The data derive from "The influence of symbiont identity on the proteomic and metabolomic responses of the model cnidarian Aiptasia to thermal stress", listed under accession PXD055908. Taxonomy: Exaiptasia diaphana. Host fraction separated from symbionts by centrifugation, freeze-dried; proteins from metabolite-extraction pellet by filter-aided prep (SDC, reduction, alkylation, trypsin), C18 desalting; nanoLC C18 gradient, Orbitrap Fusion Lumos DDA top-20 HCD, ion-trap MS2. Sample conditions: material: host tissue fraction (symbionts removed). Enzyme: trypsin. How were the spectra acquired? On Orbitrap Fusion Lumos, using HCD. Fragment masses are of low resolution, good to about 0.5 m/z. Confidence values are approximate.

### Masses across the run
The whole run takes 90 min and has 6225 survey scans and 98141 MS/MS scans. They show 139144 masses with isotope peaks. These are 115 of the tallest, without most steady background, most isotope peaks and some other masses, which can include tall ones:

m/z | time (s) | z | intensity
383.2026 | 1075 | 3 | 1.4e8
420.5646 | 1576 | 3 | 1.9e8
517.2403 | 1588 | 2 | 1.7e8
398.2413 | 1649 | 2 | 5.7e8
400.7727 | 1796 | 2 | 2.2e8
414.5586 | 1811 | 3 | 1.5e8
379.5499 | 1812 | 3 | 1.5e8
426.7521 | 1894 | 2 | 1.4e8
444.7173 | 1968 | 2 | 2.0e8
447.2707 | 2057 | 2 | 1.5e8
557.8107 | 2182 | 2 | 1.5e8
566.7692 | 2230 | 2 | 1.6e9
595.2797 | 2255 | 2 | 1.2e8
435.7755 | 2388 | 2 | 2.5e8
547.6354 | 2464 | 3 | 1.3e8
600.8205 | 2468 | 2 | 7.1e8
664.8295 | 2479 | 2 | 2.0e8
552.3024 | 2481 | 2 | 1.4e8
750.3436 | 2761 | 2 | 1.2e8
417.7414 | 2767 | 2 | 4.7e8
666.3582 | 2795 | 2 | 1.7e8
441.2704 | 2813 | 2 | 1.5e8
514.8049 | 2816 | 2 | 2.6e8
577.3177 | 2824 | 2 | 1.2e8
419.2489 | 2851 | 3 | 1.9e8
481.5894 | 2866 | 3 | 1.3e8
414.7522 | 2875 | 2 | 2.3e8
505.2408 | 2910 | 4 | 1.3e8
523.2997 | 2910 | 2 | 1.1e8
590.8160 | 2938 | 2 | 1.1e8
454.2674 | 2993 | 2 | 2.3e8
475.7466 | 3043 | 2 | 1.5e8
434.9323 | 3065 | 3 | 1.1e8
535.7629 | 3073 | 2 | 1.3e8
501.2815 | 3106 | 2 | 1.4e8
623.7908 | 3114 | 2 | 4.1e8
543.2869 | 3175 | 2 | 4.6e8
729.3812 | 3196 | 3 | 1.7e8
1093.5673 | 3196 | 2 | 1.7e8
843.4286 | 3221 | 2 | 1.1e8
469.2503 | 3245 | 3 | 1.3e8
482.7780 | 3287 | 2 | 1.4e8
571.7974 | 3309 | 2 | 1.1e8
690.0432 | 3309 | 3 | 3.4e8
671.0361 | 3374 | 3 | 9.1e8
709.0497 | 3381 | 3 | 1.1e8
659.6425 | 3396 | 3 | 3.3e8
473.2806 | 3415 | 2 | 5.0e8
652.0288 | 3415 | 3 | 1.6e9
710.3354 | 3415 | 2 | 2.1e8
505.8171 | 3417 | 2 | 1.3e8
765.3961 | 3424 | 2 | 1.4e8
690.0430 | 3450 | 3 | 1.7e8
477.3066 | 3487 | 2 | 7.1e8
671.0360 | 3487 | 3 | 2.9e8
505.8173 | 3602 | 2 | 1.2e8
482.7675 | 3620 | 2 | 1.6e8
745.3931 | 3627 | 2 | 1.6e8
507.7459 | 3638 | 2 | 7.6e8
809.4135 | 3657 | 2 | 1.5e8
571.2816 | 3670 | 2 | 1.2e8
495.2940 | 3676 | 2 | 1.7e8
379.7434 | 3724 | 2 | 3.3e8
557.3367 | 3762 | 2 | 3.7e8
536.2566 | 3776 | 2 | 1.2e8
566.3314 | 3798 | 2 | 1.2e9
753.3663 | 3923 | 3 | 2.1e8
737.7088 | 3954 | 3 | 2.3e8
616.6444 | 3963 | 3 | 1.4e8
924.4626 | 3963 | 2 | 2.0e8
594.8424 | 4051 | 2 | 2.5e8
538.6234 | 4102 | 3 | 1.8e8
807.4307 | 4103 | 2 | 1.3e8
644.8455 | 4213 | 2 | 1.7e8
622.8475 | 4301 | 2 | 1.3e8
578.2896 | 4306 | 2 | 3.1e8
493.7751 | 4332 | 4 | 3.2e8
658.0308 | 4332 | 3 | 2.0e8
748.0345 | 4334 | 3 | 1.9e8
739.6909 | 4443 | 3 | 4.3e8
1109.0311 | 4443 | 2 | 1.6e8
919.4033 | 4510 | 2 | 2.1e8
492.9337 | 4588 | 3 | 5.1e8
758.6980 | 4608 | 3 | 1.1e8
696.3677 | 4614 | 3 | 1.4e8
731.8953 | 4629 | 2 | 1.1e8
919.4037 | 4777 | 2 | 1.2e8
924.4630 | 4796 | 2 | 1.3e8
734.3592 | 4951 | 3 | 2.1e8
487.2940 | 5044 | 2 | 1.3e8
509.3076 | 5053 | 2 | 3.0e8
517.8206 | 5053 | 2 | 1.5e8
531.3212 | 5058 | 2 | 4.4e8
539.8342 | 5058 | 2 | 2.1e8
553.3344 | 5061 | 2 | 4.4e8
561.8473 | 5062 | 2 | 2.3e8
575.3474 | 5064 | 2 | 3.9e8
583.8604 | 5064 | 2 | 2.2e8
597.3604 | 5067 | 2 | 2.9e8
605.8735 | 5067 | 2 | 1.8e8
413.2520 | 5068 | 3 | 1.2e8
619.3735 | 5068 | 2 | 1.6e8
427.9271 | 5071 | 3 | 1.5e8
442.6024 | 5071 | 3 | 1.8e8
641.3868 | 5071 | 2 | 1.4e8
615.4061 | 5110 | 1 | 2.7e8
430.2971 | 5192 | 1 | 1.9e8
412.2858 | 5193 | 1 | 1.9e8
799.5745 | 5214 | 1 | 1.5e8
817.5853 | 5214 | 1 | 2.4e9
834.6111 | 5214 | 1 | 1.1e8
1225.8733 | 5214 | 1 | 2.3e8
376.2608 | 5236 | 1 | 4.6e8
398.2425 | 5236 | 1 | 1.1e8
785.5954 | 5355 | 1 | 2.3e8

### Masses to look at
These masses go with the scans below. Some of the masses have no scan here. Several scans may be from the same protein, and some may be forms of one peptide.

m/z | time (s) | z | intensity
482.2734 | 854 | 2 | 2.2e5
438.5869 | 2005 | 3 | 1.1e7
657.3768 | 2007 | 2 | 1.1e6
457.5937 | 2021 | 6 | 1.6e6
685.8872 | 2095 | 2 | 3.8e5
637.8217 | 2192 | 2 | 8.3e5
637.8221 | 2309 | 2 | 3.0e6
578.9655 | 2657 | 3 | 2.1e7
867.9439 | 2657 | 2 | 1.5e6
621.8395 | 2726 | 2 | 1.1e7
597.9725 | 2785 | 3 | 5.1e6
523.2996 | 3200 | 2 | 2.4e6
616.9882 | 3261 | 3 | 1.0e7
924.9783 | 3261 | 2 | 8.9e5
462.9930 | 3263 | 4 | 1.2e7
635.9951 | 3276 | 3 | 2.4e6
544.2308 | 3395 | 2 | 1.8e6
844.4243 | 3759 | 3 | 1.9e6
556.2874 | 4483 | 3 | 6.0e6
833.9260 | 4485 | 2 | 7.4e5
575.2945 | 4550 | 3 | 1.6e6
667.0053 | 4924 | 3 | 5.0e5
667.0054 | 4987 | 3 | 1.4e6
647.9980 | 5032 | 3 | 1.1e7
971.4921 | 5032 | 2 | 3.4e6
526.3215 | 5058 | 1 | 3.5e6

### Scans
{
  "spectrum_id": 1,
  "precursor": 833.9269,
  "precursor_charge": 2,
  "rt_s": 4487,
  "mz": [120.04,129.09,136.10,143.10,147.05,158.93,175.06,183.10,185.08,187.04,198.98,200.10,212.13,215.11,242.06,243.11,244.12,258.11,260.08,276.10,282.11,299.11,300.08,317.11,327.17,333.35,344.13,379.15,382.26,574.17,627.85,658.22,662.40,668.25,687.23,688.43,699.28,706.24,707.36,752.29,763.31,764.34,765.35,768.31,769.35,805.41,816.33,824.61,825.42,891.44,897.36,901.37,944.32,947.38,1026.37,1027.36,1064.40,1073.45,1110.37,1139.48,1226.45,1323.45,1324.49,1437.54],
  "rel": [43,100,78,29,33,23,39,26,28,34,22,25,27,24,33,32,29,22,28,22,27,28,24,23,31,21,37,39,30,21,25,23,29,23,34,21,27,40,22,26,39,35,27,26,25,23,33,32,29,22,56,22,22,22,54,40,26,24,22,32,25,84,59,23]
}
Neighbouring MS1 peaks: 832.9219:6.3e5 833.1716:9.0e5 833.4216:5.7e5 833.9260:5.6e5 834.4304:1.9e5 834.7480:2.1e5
Candidate: KTNPSLEEFIEGFR (confident)
Peak assignments: [(120.04, "imm(F)"), (175.06, "y1"), (212.13, "b2-H2O"), (327.17, "b3-NH3"), (344.13, "b3"), (379.15, "y3"), (662.40, "y11^2"), (752.29, "b7-H2O"), (768.31, "y6"), (824.61, "parent-H2O^2"), (897.36, "y7"), (1026.37, "y8"), (1027.36, "y8 isotope"), (1139.48, "y9"), (1226.45, "y10"), (1323.45, "y11"), (1324.49, "y11 isotope"), (1437.54, "y12")]

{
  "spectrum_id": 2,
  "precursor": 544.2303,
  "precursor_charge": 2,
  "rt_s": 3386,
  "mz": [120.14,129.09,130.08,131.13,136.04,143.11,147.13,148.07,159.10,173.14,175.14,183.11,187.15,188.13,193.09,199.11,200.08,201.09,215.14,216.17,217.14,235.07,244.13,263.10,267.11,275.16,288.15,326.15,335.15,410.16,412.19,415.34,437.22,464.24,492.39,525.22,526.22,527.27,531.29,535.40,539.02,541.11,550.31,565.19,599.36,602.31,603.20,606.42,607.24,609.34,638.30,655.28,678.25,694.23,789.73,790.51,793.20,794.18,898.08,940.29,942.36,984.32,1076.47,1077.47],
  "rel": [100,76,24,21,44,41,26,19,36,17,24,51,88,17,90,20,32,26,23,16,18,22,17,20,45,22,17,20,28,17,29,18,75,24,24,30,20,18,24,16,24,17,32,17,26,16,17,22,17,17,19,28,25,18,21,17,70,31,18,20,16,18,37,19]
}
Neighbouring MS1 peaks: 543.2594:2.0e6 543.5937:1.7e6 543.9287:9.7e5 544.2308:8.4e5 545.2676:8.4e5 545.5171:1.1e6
Candidate: FFDIDDC(+57.02)R (fairly confident)
Peak assignments: [(175.14, "y1"), (267.11, "a2"), (335.15, "y2"), (410.16, "b3"), (535.40, "parent-H2O^2"), (565.19, "y4"), (638.30, "b5"), (678.25, "y5"), (793.20, "y6"), (794.18, "y6 isotope"), (940.29, "y7")]

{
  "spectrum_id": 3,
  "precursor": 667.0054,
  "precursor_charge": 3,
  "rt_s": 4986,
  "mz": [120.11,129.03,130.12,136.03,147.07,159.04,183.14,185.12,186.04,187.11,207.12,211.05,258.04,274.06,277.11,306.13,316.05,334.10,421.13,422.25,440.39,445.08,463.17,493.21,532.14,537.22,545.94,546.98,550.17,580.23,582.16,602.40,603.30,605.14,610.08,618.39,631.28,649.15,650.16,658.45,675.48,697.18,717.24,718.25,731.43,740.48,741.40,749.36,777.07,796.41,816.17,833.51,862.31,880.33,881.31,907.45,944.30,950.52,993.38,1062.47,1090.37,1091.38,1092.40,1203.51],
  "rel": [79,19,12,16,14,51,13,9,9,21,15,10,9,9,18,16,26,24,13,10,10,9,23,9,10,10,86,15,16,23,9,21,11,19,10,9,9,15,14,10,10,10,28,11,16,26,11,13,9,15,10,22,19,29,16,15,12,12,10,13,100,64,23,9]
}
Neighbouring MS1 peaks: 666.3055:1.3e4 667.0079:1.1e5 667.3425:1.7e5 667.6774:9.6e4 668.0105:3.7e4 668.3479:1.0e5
Candidate: VSFEE(+57.02)FLPIYHSAFQK (tentative); else VSFE(+57.02)EFLPIYHSAFQK (doubtful)
Same sequence; the site is what is uncertain.
Peak assignments under the best match: [(120.11, "imm(F)"), (129.03, "y1-H2O"), (136.03, "imm(Y)"), (147.07, "y1"), (159.04, "a2"), (187.11, "b2"), (258.04, "y2-NH3"), (306.13, "a3"), (334.10, "b3"), (463.17, "b4"), (493.21, "y4"), (545.94, "y9^2"), (580.23, "y5"), (602.40, "y10^2"), (649.15, "b5"), (717.24, "y6"), (718.25, "y6 isotope"), (796.41, "b6"), (833.51, "y13^2"), (862.31, "y7-H2O"), (880.33, "y7"), (881.31, "y7 isotope"), (950.52, "y15^2"), (993.38, "y8"), (1090.37, "y9"), (1091.38, "y9 isotope"), (1203.51, "y10")]

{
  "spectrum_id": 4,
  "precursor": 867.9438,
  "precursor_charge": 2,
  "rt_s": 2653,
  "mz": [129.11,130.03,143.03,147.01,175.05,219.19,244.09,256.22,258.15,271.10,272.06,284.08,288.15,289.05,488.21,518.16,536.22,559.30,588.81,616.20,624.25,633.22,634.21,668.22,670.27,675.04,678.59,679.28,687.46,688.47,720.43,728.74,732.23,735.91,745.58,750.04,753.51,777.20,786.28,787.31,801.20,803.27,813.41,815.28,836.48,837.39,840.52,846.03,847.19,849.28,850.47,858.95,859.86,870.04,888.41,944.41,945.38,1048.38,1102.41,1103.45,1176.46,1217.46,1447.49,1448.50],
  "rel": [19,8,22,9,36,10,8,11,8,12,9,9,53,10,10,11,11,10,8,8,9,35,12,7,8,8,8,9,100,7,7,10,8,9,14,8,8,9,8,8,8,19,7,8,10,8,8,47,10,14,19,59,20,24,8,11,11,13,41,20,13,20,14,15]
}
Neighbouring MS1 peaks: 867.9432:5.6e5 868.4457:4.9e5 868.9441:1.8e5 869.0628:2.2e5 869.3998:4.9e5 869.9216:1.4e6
Candidate: VFDRDGTGTVQAAELR (confident)
Peak assignments: [(175.05, "y1"), (219.19, "a2"), (271.10, "y2-NH3"), (288.15, "y2"), (488.21, "y4"), (518.16, "b4"), (559.30, "y5"), (588.81, "b11^2"), (616.20, "b5-NH3"), (624.25, "b12^2"), (633.22, "b5"), (634.21, "b5 isotope"), (670.27, "y6-NH3"), (687.46, "y13^2 or y6"), (735.91, "y14-H2O^2"), (786.28, "y7"), (858.95, "parent-H2O^2"), (944.41, "y9"), (1048.38, "b10"), (1102.41, "y11"), (1103.45, "y11 isotope"), (1176.46, "b11"), (1217.46, "y12"), (1447.49, "b14"), (1448.50, "b14 isotope")]

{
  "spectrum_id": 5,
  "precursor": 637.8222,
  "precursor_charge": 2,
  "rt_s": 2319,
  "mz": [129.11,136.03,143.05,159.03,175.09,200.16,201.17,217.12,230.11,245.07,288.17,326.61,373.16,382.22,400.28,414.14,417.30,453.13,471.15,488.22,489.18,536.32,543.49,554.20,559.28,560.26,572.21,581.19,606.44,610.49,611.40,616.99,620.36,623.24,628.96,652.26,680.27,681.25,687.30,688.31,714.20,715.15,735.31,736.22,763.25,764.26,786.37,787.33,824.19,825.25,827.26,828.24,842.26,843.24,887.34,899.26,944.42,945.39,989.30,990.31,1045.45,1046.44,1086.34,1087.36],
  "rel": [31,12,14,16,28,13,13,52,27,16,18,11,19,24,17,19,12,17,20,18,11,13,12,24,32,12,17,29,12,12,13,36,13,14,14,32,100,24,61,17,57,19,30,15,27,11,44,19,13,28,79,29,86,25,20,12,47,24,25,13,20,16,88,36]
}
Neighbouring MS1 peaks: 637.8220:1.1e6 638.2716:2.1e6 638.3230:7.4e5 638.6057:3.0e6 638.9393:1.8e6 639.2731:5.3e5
Candidate: D(+57.02)GTGTVQAAELR (doubtful); else (+57.02)-DGTGTVQAAELR (doubtful)
Same sequence; the site is what is uncertain.
Peak assignments under the best match: [(175.09, "y1"), (230.11, "b2"), (288.17, "y2"), (417.30, "y3"), (471.15, "b5-H2O"), (488.22, "y4"), (489.18, "b5"), (559.28, "y5"), (560.26, "y5 isotope"), (628.96, "parent-H2O^2"), (687.30, "y6"), (688.31, "y6 isotope"), (786.37, "y7"), (887.34, "y8"), (944.42, "y9"), (945.39, "y9 isotope"), (1045.45, "y10"), (1046.44, "y10 isotope")]

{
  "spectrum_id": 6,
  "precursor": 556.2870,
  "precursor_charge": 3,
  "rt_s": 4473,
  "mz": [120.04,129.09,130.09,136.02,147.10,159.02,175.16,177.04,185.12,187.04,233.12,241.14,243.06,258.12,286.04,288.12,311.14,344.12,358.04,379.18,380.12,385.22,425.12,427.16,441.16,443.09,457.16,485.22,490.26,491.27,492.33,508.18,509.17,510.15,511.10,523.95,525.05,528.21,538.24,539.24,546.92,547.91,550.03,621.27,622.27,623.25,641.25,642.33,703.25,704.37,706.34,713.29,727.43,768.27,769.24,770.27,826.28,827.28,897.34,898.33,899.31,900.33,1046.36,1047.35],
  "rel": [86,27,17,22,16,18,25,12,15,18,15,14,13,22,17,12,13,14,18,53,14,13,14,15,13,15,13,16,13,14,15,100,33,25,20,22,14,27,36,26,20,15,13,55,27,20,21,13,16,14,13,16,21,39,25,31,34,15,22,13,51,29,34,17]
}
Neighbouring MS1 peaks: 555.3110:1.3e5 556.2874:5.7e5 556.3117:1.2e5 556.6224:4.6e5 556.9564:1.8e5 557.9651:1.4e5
Same neutral mass as scan 1, at another charge and at about the same time. Recurring here: that scan's b3, y1, y3, y6 and y7.
Candidate: KTNPSLEEFIEGFR (confident)
Peak assignments: [(120.04, "imm(F)"), (175.16, "y1"), (311.14, "y5^2"), (344.12, "b3"), (379.18, "y3"), (380.12, "y3 isotope"), (441.16, "b4"), (508.18, "y4"), (509.17, "y4 isotope"), (523.95, "b9^2"), (528.21, "b5"), (621.27, "y5"), (622.27, "y5 isotope"), (641.25, "b6"), (768.27, "y6"), (769.24, "y6 isotope"), (770.27, "b7 or y13^2"), (897.34, "y7"), (898.33, "y7 isotope"), (899.31, "b8"), (900.33, "b8 isotope"), (1046.36, "b9"), (1047.35, "b9 isotope")]

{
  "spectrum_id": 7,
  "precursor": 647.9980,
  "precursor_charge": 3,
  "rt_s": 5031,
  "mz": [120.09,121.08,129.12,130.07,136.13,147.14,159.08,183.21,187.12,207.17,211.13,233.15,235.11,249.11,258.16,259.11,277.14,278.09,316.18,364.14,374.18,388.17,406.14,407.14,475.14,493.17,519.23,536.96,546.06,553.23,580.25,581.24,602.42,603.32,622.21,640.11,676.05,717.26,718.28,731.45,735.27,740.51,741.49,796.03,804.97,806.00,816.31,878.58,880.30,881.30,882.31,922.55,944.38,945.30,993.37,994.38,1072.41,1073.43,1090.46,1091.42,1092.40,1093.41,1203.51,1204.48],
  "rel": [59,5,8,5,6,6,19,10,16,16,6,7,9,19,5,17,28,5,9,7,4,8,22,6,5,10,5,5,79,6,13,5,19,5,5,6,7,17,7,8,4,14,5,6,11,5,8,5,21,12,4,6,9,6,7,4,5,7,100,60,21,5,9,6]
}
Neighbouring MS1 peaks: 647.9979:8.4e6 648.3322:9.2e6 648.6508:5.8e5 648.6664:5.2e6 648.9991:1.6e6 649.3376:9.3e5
Candidate: VSFEEFLPIYHSAFQK (confident)
Peak assignments: [(120.09, "imm(F)"), (136.13, "imm(Y)"), (147.14, "y1"), (159.08, "a2"), (187.12, "b2"), (493.17, "y4"), (546.06, "y9^2"), (580.25, "y5"), (581.24, "y5 isotope"), (602.42, "y10^2"), (676.05, "y11^2"), (717.26, "y6"), (718.28, "y6 isotope"), (731.45, "y12-H2O^2"), (740.51, "y12^2"), (804.97, "y13^2"), (878.58, "y14^2"), (880.30, "y7"), (881.30, "y7 isotope"), (993.37, "y8"), (994.38, "y8 isotope"), (1073.43, "y9-NH3"), (1090.46, "y9"), (1091.42, "y9 isotope"), (1203.51, "y10"), (1204.48, "y10 isotope")]

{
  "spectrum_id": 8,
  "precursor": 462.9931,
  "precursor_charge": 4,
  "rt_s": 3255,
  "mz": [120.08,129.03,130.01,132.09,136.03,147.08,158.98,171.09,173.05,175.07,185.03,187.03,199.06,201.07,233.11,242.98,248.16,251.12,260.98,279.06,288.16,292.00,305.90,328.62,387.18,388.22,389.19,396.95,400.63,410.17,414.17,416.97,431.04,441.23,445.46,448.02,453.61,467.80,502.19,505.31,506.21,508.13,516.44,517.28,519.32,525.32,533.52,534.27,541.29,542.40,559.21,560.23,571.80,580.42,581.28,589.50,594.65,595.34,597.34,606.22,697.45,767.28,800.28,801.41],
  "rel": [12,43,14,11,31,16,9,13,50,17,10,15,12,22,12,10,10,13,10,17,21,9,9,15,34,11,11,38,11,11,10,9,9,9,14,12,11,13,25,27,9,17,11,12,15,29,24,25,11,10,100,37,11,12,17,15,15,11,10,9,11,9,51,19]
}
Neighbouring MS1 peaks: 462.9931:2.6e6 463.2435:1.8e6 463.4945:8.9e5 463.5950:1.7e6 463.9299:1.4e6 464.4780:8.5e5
Candidate: KGDNKIDYDQIGDVLR (confident)
Peak assignments: [(136.03, "imm(Y)"), (175.07, "y1"), (288.16, "y2"), (328.62, "b6^2"), (387.18, "y3"), (388.22, "y3 isotope"), (467.80, "b8^2"), (502.19, "y4"), (525.32, "b9^2"), (559.21, "y5"), (560.23, "y5 isotope"), (597.34, "y10^2"), (800.28, "y7"), (801.41, "y7 isotope")]

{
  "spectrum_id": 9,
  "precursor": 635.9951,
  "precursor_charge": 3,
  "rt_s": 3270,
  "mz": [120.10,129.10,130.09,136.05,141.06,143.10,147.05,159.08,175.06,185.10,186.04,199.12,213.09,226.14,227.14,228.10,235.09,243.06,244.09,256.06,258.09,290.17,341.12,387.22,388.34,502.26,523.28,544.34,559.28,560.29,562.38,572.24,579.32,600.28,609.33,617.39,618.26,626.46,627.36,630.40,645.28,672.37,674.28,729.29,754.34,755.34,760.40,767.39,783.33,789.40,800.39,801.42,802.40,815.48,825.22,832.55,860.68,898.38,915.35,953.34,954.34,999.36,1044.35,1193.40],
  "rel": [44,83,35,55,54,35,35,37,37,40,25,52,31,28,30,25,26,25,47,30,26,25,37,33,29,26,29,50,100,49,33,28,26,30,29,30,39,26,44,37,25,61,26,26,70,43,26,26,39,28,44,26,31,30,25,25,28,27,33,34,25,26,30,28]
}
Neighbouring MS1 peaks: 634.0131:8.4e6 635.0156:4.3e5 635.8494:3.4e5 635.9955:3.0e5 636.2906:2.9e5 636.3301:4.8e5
Relative to scan 8, the neutral mass is about 57.02 Da heavier. Recurring here: that scan's y1, y3, y4, y5 and y7.
Candidate: (+57.02)-KGDNKIDYDQIGDVLR (leaning); else KGD(+57.02)NKIDYDQIGDVLR (doubtful)
Same sequence; the site is what is uncertain.
Peak assignments under the best match: [(136.05, "imm(Y)"), (175.06, "y1"), (226.14, "b2-NH3"), (243.06, "b2"), (387.22, "y3"), (502.26, "y4"), (559.28, "y5"), (560.29, "y5 isotope"), (572.24, "a5 or b15-H2O^3"), (600.28, "b5"), (618.26, "b10^2"), (672.37, "y6"), (674.28, "b11^2"), (760.40, "b13^2"), (800.39, "y7"), (801.42, "y7 isotope"), (832.55, "y14^2"), (898.38, "y8-NH3"), (915.35, "y8"), (1193.40, "y10")]

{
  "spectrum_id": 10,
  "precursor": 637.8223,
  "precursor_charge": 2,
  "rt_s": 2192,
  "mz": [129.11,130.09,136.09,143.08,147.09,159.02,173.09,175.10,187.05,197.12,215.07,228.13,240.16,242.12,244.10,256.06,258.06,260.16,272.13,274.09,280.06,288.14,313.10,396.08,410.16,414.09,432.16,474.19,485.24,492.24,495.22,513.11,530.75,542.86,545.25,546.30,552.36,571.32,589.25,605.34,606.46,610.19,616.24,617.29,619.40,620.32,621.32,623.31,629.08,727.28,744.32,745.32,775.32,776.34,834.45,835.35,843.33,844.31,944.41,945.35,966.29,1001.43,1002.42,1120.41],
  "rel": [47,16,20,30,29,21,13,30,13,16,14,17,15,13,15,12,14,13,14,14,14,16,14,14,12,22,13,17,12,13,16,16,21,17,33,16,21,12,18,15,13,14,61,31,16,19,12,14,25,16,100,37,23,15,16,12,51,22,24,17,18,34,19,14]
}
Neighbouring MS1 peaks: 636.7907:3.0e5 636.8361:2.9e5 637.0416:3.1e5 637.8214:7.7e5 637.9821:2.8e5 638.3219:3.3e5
Against scan 4, the neutral mass is about 460.24 Da lighter. The peaks in common include scan 4's y1 and y2. Moved by the same mass: that scan's b5 to 173.09 (b2 here).
Candidate: DGTGTVQAAE(+57.02)LR (fairly confident)
Peak assignments: [(173.09, "b2"), (175.10, "y1"), (256.06, "b3-H2O"), (274.09, "b3"), (288.14, "y2"), (313.10, "b4-H2O"), (414.09, "b5-H2O"), (432.16, "b5"), (474.19, "y3"), (513.11, "b6-H2O"), (545.25, "y4"), (616.24, "y5"), (617.29, "y5 isotope"), (727.28, "y6-NH3"), (744.32, "y6"), (745.32, "y6 isotope"), (843.33, "y7"), (844.31, "y7 isotope"), (944.41, "y8"), (945.35, "y8 isotope"), (1001.43, "y9"), (1002.42, "y9 isotope")]

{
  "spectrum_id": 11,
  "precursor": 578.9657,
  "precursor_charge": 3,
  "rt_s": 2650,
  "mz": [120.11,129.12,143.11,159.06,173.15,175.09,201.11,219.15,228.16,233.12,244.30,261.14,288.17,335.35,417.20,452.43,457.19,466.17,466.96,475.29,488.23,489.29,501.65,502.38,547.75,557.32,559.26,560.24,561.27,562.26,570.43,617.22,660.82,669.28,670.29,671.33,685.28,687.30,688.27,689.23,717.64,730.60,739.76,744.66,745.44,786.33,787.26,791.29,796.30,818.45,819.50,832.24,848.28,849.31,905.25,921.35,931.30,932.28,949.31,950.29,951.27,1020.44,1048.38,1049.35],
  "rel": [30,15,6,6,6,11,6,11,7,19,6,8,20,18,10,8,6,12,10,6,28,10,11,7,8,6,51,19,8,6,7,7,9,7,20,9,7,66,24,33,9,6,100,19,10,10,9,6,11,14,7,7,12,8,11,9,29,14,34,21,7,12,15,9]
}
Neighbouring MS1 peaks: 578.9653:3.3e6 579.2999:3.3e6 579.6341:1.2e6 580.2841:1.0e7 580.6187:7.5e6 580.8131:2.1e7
Same neutral mass as scan 4, at another charge and at about the same time. The peaks in common include that scan's b10, y1, y2, y4, y5 and y7.
Candidate: VFDRDGTGTVQAAELR (confident)
Peak assignments: [(120.11, "imm(F)"), (175.09, "y1"), (219.15, "a2"), (288.17, "y2"), (417.20, "y3"), (466.17, "b9-H2O^2"), (475.29, "b9^2"), (488.23, "y4"), (489.29, "y4 isotope"), (559.26, "y5"), (560.24, "y5 isotope"), (669.28, "y6-H2O"), (670.29, "y6-NH3"), (671.33, "y6-NH3 isotope"), (687.30, "y6"), (688.27, "y6 isotope"), (786.33, "y7"), (791.29, "b7"), (818.45, "y15^2"), (848.28, "b8"), (849.31, "b8 isotope"), (949.31, "b9"), (950.29, "b9 isotope"), (1048.38, "b10"), (1049.35, "b10 isotope")]

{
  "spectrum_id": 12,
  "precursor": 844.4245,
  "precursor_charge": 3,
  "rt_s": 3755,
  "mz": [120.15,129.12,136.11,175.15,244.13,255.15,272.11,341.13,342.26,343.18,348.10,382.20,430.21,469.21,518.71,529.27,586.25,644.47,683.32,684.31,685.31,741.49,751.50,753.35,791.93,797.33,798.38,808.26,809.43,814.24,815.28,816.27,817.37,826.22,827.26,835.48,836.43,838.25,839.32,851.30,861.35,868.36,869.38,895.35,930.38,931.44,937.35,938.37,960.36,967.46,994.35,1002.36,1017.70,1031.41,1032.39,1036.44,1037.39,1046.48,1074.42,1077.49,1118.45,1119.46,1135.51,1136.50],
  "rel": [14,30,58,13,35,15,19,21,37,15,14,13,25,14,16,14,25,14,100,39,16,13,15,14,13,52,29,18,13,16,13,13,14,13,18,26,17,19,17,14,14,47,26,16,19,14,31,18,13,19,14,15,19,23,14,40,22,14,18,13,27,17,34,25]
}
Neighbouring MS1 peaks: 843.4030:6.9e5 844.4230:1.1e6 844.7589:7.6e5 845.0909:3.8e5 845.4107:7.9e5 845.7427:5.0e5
Candidate: LGITNDSHVVVYDSYANPGVSAPR (confident)
Peak assignments: [(136.11, "imm(Y)"), (175.15, "y1"), (272.11, "y2"), (342.26, "y7^2"), (430.21, "y4"), (469.21, "b9^2"), (518.71, "b10^2"), (529.27, "y5"), (586.25, "y6"), (683.32, "y7"), (684.31, "y7 isotope"), (797.33, "y8"), (798.38, "y8 isotope"), (851.30, "y9-NH3"), (868.36, "y9"), (869.38, "y9 isotope"), (937.35, "b9"), (938.37, "b9 isotope"), (1002.36, "b19^2"), (1031.41, "y10"), (1032.39, "y10 isotope"), (1036.44, "b10"), (1037.39, "b10 isotope"), (1074.42, "y20^2"), (1118.45, "y11"), (1119.46, "y11 isotope"), (1135.51, "b11"), (1136.50, "b11 isotope")]

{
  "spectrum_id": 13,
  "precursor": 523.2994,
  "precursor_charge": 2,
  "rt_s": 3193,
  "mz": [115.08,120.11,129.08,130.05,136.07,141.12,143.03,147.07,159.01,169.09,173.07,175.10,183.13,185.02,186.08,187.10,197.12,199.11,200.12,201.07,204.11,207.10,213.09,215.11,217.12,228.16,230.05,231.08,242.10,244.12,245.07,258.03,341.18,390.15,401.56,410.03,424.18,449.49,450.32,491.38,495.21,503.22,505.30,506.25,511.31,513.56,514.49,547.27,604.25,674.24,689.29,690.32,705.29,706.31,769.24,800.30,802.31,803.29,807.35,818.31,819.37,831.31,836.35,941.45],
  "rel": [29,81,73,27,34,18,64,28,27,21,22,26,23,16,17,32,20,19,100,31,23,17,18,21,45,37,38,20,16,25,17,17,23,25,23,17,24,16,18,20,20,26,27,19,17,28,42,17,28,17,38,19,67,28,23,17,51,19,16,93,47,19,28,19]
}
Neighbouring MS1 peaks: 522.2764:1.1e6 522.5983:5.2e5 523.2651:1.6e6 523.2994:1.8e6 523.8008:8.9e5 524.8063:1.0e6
Candidate: NLLTTLGE(+57.02)K (leaning)
Peak assignments: [(129.08, "y1-H2O"), (147.07, "y1"), (200.12, "a2"), (228.16, "b2"), (341.18, "b3"), (390.15, "y3"), (424.18, "b4-H2O"), (503.22, "y4"), (514.49, "parent-H2O^2"), (604.25, "y5"), (705.29, "y6"), (706.31, "y6 isotope"), (818.31, "y7"), (819.37, "y7 isotope")]

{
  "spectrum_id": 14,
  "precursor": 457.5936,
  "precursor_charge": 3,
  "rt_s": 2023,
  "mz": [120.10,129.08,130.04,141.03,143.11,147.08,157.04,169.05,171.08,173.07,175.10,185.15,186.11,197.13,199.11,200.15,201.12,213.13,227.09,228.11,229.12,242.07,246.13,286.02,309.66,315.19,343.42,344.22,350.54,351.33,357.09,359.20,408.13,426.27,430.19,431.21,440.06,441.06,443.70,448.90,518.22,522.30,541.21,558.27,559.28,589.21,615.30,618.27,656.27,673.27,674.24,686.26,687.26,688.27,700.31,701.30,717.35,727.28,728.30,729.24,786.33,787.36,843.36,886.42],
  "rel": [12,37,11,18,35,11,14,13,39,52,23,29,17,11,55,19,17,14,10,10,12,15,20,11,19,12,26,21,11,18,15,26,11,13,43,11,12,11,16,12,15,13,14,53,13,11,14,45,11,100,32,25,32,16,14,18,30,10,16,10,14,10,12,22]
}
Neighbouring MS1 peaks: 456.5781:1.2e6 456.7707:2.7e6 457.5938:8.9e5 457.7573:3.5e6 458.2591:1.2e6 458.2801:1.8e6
Candidate: SLGLNPTAGEVK(+57.02)K (doubtful); else SLGLNPTAGE(+57.02)VKK (doubtful)
Same sequence; the site is what is uncertain.
Peak assignments under the best match: [(129.08, "y1-H2O"), (147.08, "y1"), (173.07, "a2"), (315.19, "y2-NH3"), (443.70, "y8^2"), (886.42, "y8")]

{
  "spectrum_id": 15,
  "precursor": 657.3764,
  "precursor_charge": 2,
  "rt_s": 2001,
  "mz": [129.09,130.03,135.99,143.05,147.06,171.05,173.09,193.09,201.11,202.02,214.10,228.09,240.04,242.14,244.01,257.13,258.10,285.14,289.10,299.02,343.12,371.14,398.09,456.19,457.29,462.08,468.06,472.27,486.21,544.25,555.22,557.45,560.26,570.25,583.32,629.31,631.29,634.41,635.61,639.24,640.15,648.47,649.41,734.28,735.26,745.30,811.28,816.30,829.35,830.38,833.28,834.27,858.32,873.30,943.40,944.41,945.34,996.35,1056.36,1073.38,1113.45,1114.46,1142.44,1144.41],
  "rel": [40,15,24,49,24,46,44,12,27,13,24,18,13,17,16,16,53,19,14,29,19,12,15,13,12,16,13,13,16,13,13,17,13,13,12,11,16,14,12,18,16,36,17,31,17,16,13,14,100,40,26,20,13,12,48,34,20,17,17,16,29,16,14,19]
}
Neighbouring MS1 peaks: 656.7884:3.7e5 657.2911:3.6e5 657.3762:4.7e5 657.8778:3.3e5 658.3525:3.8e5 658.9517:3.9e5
Candidate: SLGLNPTAGEVKK (confident)
Peak assignments: [(129.09, "y1-H2O"), (147.06, "y1"), (173.09, "a2"), (201.11, "b2"), (240.04, "b3-H2O"), (257.13, "y2-H2O"), (258.10, "b3"), (343.12, "a4"), (371.14, "b4"), (468.06, "b5-NH3"), (472.27, "y9^2"), (486.21, "y4-NH3"), (557.45, "y11^2"), (560.26, "y5"), (631.29, "y6"), (648.47, "parent-H2O^2"), (811.28, "b9"), (829.35, "y8"), (830.38, "y8 isotope"), (943.40, "y9"), (944.41, "y9 isotope"), (1056.36, "y10"), (1113.45, "y11"), (1114.46, "y11 isotope")]

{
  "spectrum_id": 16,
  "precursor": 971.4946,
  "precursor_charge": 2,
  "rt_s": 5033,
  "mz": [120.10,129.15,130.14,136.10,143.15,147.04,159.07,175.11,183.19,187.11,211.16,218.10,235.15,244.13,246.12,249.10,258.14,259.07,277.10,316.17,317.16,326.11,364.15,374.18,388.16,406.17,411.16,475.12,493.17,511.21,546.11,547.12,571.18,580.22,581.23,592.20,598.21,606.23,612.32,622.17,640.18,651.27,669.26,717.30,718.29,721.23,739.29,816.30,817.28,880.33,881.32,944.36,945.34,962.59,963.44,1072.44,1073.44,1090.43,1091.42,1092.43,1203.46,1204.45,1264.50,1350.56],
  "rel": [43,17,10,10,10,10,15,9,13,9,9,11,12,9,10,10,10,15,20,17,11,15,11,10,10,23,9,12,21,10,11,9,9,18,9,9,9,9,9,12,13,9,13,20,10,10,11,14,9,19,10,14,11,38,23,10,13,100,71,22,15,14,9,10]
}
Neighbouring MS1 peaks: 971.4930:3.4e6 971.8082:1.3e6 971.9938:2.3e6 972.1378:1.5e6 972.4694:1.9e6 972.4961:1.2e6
The same neutral mass as scan 7, in a different charge state and at about the same time. Shared peaks include that scan's b2, y1, y4, y5, y6, y7, y9 and y10.
Candidate: VSFEEFLPIYHSAFQK (confident)
Peak assignments: [(120.10, "imm(F)"), (136.10, "imm(Y)"), (147.04, "y1"), (159.07, "a2"), (187.11, "b2"), (316.17, "b3-H2O"), (493.17, "y4"), (580.22, "y5"), (581.23, "y5 isotope"), (592.20, "b5"), (717.30, "y6"), (718.29, "y6 isotope"), (721.23, "b6-H2O"), (739.29, "b6"), (880.33, "y7"), (881.32, "y7 isotope"), (962.59, "parent-H2O^2"), (1072.44, "y9-H2O"), (1073.44, "y9-NH3"), (1090.43, "y9"), (1091.42, "y9 isotope"), (1203.46, "y10"), (1204.45, "y10 isotope"), (1350.56, "y11")]

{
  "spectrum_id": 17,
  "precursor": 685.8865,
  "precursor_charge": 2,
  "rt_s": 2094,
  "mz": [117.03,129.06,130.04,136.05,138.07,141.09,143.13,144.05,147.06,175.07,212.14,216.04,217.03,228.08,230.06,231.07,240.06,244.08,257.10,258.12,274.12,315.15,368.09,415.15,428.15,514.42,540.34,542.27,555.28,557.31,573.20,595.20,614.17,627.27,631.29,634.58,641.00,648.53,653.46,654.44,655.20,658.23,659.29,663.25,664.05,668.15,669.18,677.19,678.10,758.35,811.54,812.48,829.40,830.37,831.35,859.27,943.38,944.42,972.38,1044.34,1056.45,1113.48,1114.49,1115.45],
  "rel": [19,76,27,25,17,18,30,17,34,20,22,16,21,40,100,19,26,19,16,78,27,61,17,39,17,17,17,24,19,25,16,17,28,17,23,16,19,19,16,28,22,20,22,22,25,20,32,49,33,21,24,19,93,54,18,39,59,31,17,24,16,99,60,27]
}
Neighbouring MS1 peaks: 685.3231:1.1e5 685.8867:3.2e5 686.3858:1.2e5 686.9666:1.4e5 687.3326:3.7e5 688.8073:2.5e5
Compared with scan 15, this peptide measures about 57.02 Da heavier. Shared peaks include that scan's y1, y6, y8, y9, y10, y11 and y11^2. Shifted by that mass: that scan's b2 to 258.12, b3 to 315.15, b4 to 428.15.
Candidate: (+57.02)-SLGLNPTAGEVKK (leaning)
Peak assignments: [(117.03, "a1"), (129.06, "y1-H2O"), (147.06, "y1"), (230.06, "a2"), (240.06, "b2-H2O"), (257.10, "y2-H2O"), (258.12, "b2"), (315.15, "b3"), (415.15, "y8^2"), (428.15, "b4"), (542.27, "b5"), (557.31, "y11^2"), (631.29, "y6"), (677.19, "parent-H2O^2"), (829.40, "y8"), (830.37, "y8 isotope"), (943.38, "y9"), (944.42, "y9 isotope"), (1056.45, "y10"), (1113.48, "y11"), (1114.49, "y11 isotope")]

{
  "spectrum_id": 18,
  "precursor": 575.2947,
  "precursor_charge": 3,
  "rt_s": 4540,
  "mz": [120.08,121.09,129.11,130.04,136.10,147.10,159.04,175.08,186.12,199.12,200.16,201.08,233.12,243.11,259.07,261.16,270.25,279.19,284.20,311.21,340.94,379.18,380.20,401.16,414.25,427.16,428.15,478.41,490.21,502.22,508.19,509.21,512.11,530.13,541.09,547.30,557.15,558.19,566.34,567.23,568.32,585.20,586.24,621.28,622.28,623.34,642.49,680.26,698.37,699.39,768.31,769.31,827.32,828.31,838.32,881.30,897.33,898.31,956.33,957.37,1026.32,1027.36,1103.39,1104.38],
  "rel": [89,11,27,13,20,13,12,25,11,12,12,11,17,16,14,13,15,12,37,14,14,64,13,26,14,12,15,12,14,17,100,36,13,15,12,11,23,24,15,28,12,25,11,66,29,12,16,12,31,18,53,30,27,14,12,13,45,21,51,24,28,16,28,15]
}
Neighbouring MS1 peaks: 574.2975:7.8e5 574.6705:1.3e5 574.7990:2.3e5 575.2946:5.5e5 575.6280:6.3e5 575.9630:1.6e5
Against scan 1, this peptide measures about 57.02 Da heavier. The peaks in common include scan 1's y1, y3, y6, y7 and y8. Shifted by that mass: that scan's b3 to 401.16.
Candidate: (+57.02)-KTNPSLEEFIEGFR (leaning); else K(+57.02)TNPSLEEFIEGFR (doubtful)
Same sequence; the site is what is uncertain.
Peak assignments under the best match: [(120.08, "imm(F)"), (175.08, "y1"), (186.12, "b1"), (259.07, "a2"), (311.21, "y5^2"), (379.18, "y3"), (380.20, "y3 isotope"), (401.16, "b3"), (414.25, "b7^2"), (508.19, "y4"), (509.21, "y4 isotope"), (567.23, "b5-H2O"), (568.32, "b5-H2O isotope"), (585.20, "b5"), (586.24, "b5 isotope"), (621.28, "y5"), (622.28, "y5 isotope"), (680.26, "b6-H2O"), (698.37, "b6"), (699.39, "b6 isotope"), (768.31, "y6"), (769.31, "y6 isotope"), (827.32, "b7"), (828.31, "b7 isotope"), (897.33, "y7"), (898.31, "y7 isotope"), (956.33, "b8"), (957.37, "b8 isotope"), (1026.32, "y8"), (1027.36, "y8 isotope"), (1103.39, "b9"), (1104.38, "b9 isotope")]

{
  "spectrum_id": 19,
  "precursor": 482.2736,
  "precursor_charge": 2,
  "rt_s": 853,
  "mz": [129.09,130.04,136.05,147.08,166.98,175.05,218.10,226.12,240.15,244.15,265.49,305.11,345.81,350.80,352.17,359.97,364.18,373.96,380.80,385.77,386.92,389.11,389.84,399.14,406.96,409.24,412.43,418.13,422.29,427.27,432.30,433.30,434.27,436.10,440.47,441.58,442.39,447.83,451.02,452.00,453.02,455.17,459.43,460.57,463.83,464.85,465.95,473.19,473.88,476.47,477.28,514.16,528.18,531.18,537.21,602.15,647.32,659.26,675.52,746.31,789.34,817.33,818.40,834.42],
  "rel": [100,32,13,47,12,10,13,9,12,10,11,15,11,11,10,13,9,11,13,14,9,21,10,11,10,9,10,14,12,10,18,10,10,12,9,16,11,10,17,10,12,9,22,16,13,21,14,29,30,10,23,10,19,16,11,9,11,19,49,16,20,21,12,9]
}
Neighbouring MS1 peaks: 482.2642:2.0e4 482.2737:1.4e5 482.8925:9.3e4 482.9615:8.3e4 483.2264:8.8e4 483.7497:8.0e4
Candidate: no peptide assigned

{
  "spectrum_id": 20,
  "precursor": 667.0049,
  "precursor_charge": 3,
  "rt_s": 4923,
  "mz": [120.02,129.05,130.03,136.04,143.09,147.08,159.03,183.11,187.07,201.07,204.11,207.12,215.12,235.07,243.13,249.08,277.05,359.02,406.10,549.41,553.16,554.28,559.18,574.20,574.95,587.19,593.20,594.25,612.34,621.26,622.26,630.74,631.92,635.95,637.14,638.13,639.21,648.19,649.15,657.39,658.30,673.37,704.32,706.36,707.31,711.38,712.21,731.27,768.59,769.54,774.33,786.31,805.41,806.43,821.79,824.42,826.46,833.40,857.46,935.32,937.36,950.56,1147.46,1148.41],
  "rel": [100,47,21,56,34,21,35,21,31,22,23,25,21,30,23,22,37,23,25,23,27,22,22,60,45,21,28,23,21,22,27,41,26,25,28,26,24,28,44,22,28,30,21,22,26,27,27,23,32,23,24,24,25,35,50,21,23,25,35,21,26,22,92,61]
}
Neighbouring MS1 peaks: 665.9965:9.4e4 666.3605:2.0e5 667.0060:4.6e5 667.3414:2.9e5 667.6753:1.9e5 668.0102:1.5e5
Candidate: VSFEEFLPIYH(+57.02)SAFQK (tentative)
Peak assignments: [(120.02, "imm(F)"), (129.05, "y1-H2O"), (136.04, "imm(Y)"), (147.08, "y1"), (159.03, "a2"), (187.07, "b2"), (574.20, "y9^2 or b5-H2O"), (630.74, "y10^2"), (704.32, "y11^2"), (711.38, "a6"), (774.33, "y6"), (824.42, "a7 or y13-H2O^2"), (833.40, "y13^2"), (937.36, "y7"), (950.56, "y15^2"), (1147.46, "y9"), (1148.41, "y9 isotope")]

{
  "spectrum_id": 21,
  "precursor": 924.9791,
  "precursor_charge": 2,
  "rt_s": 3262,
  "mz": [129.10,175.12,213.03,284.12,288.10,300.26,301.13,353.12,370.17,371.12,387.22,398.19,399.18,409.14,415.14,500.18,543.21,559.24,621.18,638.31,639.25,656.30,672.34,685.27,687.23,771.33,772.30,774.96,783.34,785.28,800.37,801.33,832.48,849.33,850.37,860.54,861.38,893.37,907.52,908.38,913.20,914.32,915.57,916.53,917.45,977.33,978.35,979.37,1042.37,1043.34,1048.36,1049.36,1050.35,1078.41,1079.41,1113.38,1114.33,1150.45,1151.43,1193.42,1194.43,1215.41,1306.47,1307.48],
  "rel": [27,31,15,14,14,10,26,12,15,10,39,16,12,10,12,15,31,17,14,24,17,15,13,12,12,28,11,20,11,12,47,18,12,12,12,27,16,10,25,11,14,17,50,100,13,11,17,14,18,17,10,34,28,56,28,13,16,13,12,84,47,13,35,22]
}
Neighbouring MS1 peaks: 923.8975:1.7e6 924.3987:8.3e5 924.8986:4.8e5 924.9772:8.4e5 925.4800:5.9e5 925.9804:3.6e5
Same neutral mass as scan 8, at another charge and at about the same time. The peaks in common include scan 8's y1, y2, y3, y5 and y7.
Candidate: KGDNKIDYDQIGDVLR (confident)
Peak assignments: [(175.12, "y1"), (284.12, "b3-NH3"), (288.10, "y2"), (301.13, "b3"), (370.17, "y3-NH3"), (387.22, "y3"), (398.19, "b4-NH3"), (415.14, "b4"), (543.21, "b5"), (559.24, "y5"), (638.31, "b6-H2O"), (656.30, "b6"), (672.34, "y6"), (771.33, "b7"), (772.30, "b7 isotope"), (774.96, "y13^2"), (783.34, "y7-NH3"), (800.37, "y7"), (801.33, "y7 isotope"), (832.48, "y14^2"), (915.57, "y8"), (1049.36, "b9"), (1050.35, "b9 isotope"), (1078.41, "y9"), (1079.41, "y9 isotope"), (1193.42, "y10"), (1194.43, "y10 isotope"), (1306.47, "y11"), (1307.48, "y11 isotope")]

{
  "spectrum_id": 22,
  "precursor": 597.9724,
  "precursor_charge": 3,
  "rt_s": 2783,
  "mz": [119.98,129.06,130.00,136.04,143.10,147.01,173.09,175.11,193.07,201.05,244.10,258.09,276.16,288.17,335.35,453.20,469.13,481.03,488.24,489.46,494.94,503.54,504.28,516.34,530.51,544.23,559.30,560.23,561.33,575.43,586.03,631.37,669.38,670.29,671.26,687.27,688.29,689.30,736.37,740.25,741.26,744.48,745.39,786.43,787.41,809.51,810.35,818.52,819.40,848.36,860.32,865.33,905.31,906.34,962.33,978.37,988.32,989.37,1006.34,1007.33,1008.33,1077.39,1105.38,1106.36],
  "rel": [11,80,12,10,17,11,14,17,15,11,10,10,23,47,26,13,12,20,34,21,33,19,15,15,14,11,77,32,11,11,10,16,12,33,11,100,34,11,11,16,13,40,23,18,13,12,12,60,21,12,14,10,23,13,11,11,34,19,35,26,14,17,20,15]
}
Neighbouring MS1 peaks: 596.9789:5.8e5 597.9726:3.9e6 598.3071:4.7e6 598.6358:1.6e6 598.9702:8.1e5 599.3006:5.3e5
Relative to scan 11, the neutral mass is about 57.02 Da heavier. The peaks in common include that scan's y1, y2, y4, y5, y6, y7 and y15^2. Moved by the same mass, divided by the ion's charge: that scan's b7 to 848.36, b8 to 905.31, b9 to 1006.34, b9^2 to 503.54, b10 to 1105.38.
Candidate: (+57.02)-VFDRDGTGTVQAAELR (leaning)
Peak assignments: [(119.98, "imm(F)"), (129.06, "a1"), (175.11, "y1"), (276.16, "a2"), (288.17, "y2"), (453.20, "b8^2"), (488.24, "y4"), (503.54, "b9^2"), (544.23, "b10-H2O^2"), (559.30, "y5"), (560.23, "y5 isotope"), (670.29, "y6-NH3"), (671.26, "y6-NH3 isotope"), (687.27, "y6"), (786.43, "y7"), (809.51, "b15^2 or y15-H2O^2"), (818.52, "y15^2"), (848.36, "b7"), (905.31, "b8"), (906.34, "b8 isotope"), (1006.34, "b9"), (1007.33, "b9 isotope"), (1105.38, "b10"), (1106.36, "b10 isotope")]

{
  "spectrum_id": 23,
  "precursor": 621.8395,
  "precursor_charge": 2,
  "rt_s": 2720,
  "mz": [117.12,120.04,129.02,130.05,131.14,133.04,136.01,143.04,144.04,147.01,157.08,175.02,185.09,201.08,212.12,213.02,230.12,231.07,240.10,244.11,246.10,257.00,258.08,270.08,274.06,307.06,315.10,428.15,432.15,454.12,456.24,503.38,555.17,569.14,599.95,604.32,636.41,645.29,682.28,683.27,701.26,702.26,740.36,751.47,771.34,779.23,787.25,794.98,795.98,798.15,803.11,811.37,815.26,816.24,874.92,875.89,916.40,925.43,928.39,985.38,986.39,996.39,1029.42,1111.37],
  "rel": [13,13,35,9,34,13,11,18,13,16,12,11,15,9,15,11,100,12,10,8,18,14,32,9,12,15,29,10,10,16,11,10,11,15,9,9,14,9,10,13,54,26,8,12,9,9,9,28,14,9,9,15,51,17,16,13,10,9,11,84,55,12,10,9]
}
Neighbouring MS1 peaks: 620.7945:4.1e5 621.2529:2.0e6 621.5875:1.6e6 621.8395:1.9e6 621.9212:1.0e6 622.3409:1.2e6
Compared with scan 15, the neutral mass is about 71.07 Da lighter. Shared peaks include that scan's y1. Shifted by that mass: that scan's b9 to 740.36 (b7 here), y10 to 985.38.
Candidate: (+57.02)-SLGLNPTAGEVK (leaning)
Peak assignments: [(129.02, "y1-H2O"), (147.01, "y1"), (230.12, "a2"), (240.10, "b2-H2O"), (246.10, "y2"), (258.08, "b2"), (315.10, "b3"), (428.15, "b4"), (432.15, "y4"), (604.32, "y6"), (683.27, "y7-H2O"), (701.26, "y7"), (702.26, "y7 isotope"), (740.36, "b7"), (811.37, "b8"), (815.26, "y8"), (816.24, "y8 isotope"), (928.39, "y9"), (985.38, "y10"), (986.39, "y10 isotope")]

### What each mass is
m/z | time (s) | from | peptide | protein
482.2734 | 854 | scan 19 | no label | -
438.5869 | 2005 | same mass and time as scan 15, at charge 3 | SLGLNPTAGEVKK | EF-hand domain-containing protein (A0A913YBM6)
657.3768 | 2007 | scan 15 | SLGLNPTAGEVKK | EF-hand domain-containing protein (A0A913YBM6)
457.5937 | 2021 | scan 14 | SLGLNPTAGEVK(+57.02)K (only a guess) | EF-hand domain-containing protein (A0A913YBM6), if the peptide is right
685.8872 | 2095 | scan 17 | (+57.02)-SLGLNPTAGEVKK (uncertain) | EF-hand domain-containing protein (A0A913YBM6), if the peptide is right
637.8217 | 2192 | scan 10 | DGTGTVQAAE(+57.02)LR | EF-hand domain-containing protein (A0A913YBM6)
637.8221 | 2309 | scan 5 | D(+57.02)GTGTVQAAELR (only a guess) | EF-hand domain-containing protein (A0A913YBM6), if the peptide is right
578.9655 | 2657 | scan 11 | VFDRDGTGTVQAAELR | EF-hand domain-containing protein (A0A913YBM6)
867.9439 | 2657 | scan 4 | VFDRDGTGTVQAAELR | EF-hand domain-containing protein (A0A913YBM6)
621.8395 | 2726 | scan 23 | (+57.02)-SLGLNPTAGEVK (uncertain) | EF-hand domain-containing protein (A0A913YBM6), if the peptide is right
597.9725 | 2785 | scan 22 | (+57.02)-VFDRDGTGTVQAAELR (uncertain) | EF-hand domain-containing protein (A0A913YBM6), if the peptide is right
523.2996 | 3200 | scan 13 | NLLTTLGE(+57.02)K (uncertain) | EF-hand domain-containing protein (A0A913YBM6), if the peptide is right
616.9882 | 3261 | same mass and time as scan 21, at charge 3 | KGDNKIDYDQIGDVLR | EF-hand domain-containing protein (A0A913YBM6)
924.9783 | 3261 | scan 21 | KGDNKIDYDQIGDVLR | EF-hand domain-containing protein (A0A913YBM6)
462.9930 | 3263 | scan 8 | KGDNKIDYDQIGDVLR | EF-hand domain-containing protein (A0A913YBM6)
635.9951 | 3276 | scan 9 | (+57.02)-KGDNKIDYDQIGDVLR (uncertain) | EF-hand domain-containing protein (A0A913YBM6), if the peptide is right
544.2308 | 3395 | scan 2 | FFDIDDC(+57.02)R | Rhodanese domain-containing protein (A0A913YB54)
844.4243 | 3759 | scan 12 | LGITNDSHVVVYDSYANPGVSAPR | Rhodanese domain-containing protein (A0A913YB54)
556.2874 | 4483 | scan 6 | KTNPSLEEFIEGFR | EF-hand domain-containing protein (A0A913YBM6)
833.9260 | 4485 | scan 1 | KTNPSLEEFIEGFR | EF-hand domain-containing protein (A0A913YBM6)
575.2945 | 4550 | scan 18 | (+57.02)-KTNPSLEEFIEGFR (uncertain) | EF-hand domain-containing protein (A0A913YBM6), if the peptide is right
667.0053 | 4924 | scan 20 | VSFEEFLPIYH(+57.02)SAFQK (only a guess) | EF-hand domain-containing protein (A0A913YBM6), if the peptide is right
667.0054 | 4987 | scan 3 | VSFEE(+57.02)FLPIYHSAFQK (only a guess) | EF-hand domain-containing protein (A0A913YBM6), if the peptide is right
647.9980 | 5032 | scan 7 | VSFEEFLPIYHSAFQK | EF-hand domain-containing protein (A0A913YBM6)
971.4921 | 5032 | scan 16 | VSFEEFLPIYHSAFQK | EF-hand domain-containing protein (A0A913YBM6)
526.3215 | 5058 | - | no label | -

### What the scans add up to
- Scans 1, 4, 6, 7, 8, 10, 11, 15, 16 and 21: 6 peptides of EF-hand domain-containing protein (A0A913YBM6). These scans cover residues 48-76 and 86-131 of its 172 residues. Scans 3, 5, 9, 13, 14, 17, 18, 20, 22 and 23 may belong here too.
- Scans 2 and 12: 2 peptides of Rhodanese domain-containing protein (A0A913YB54). These scans cover residues 53-60 and 83-106 of its 293 residues.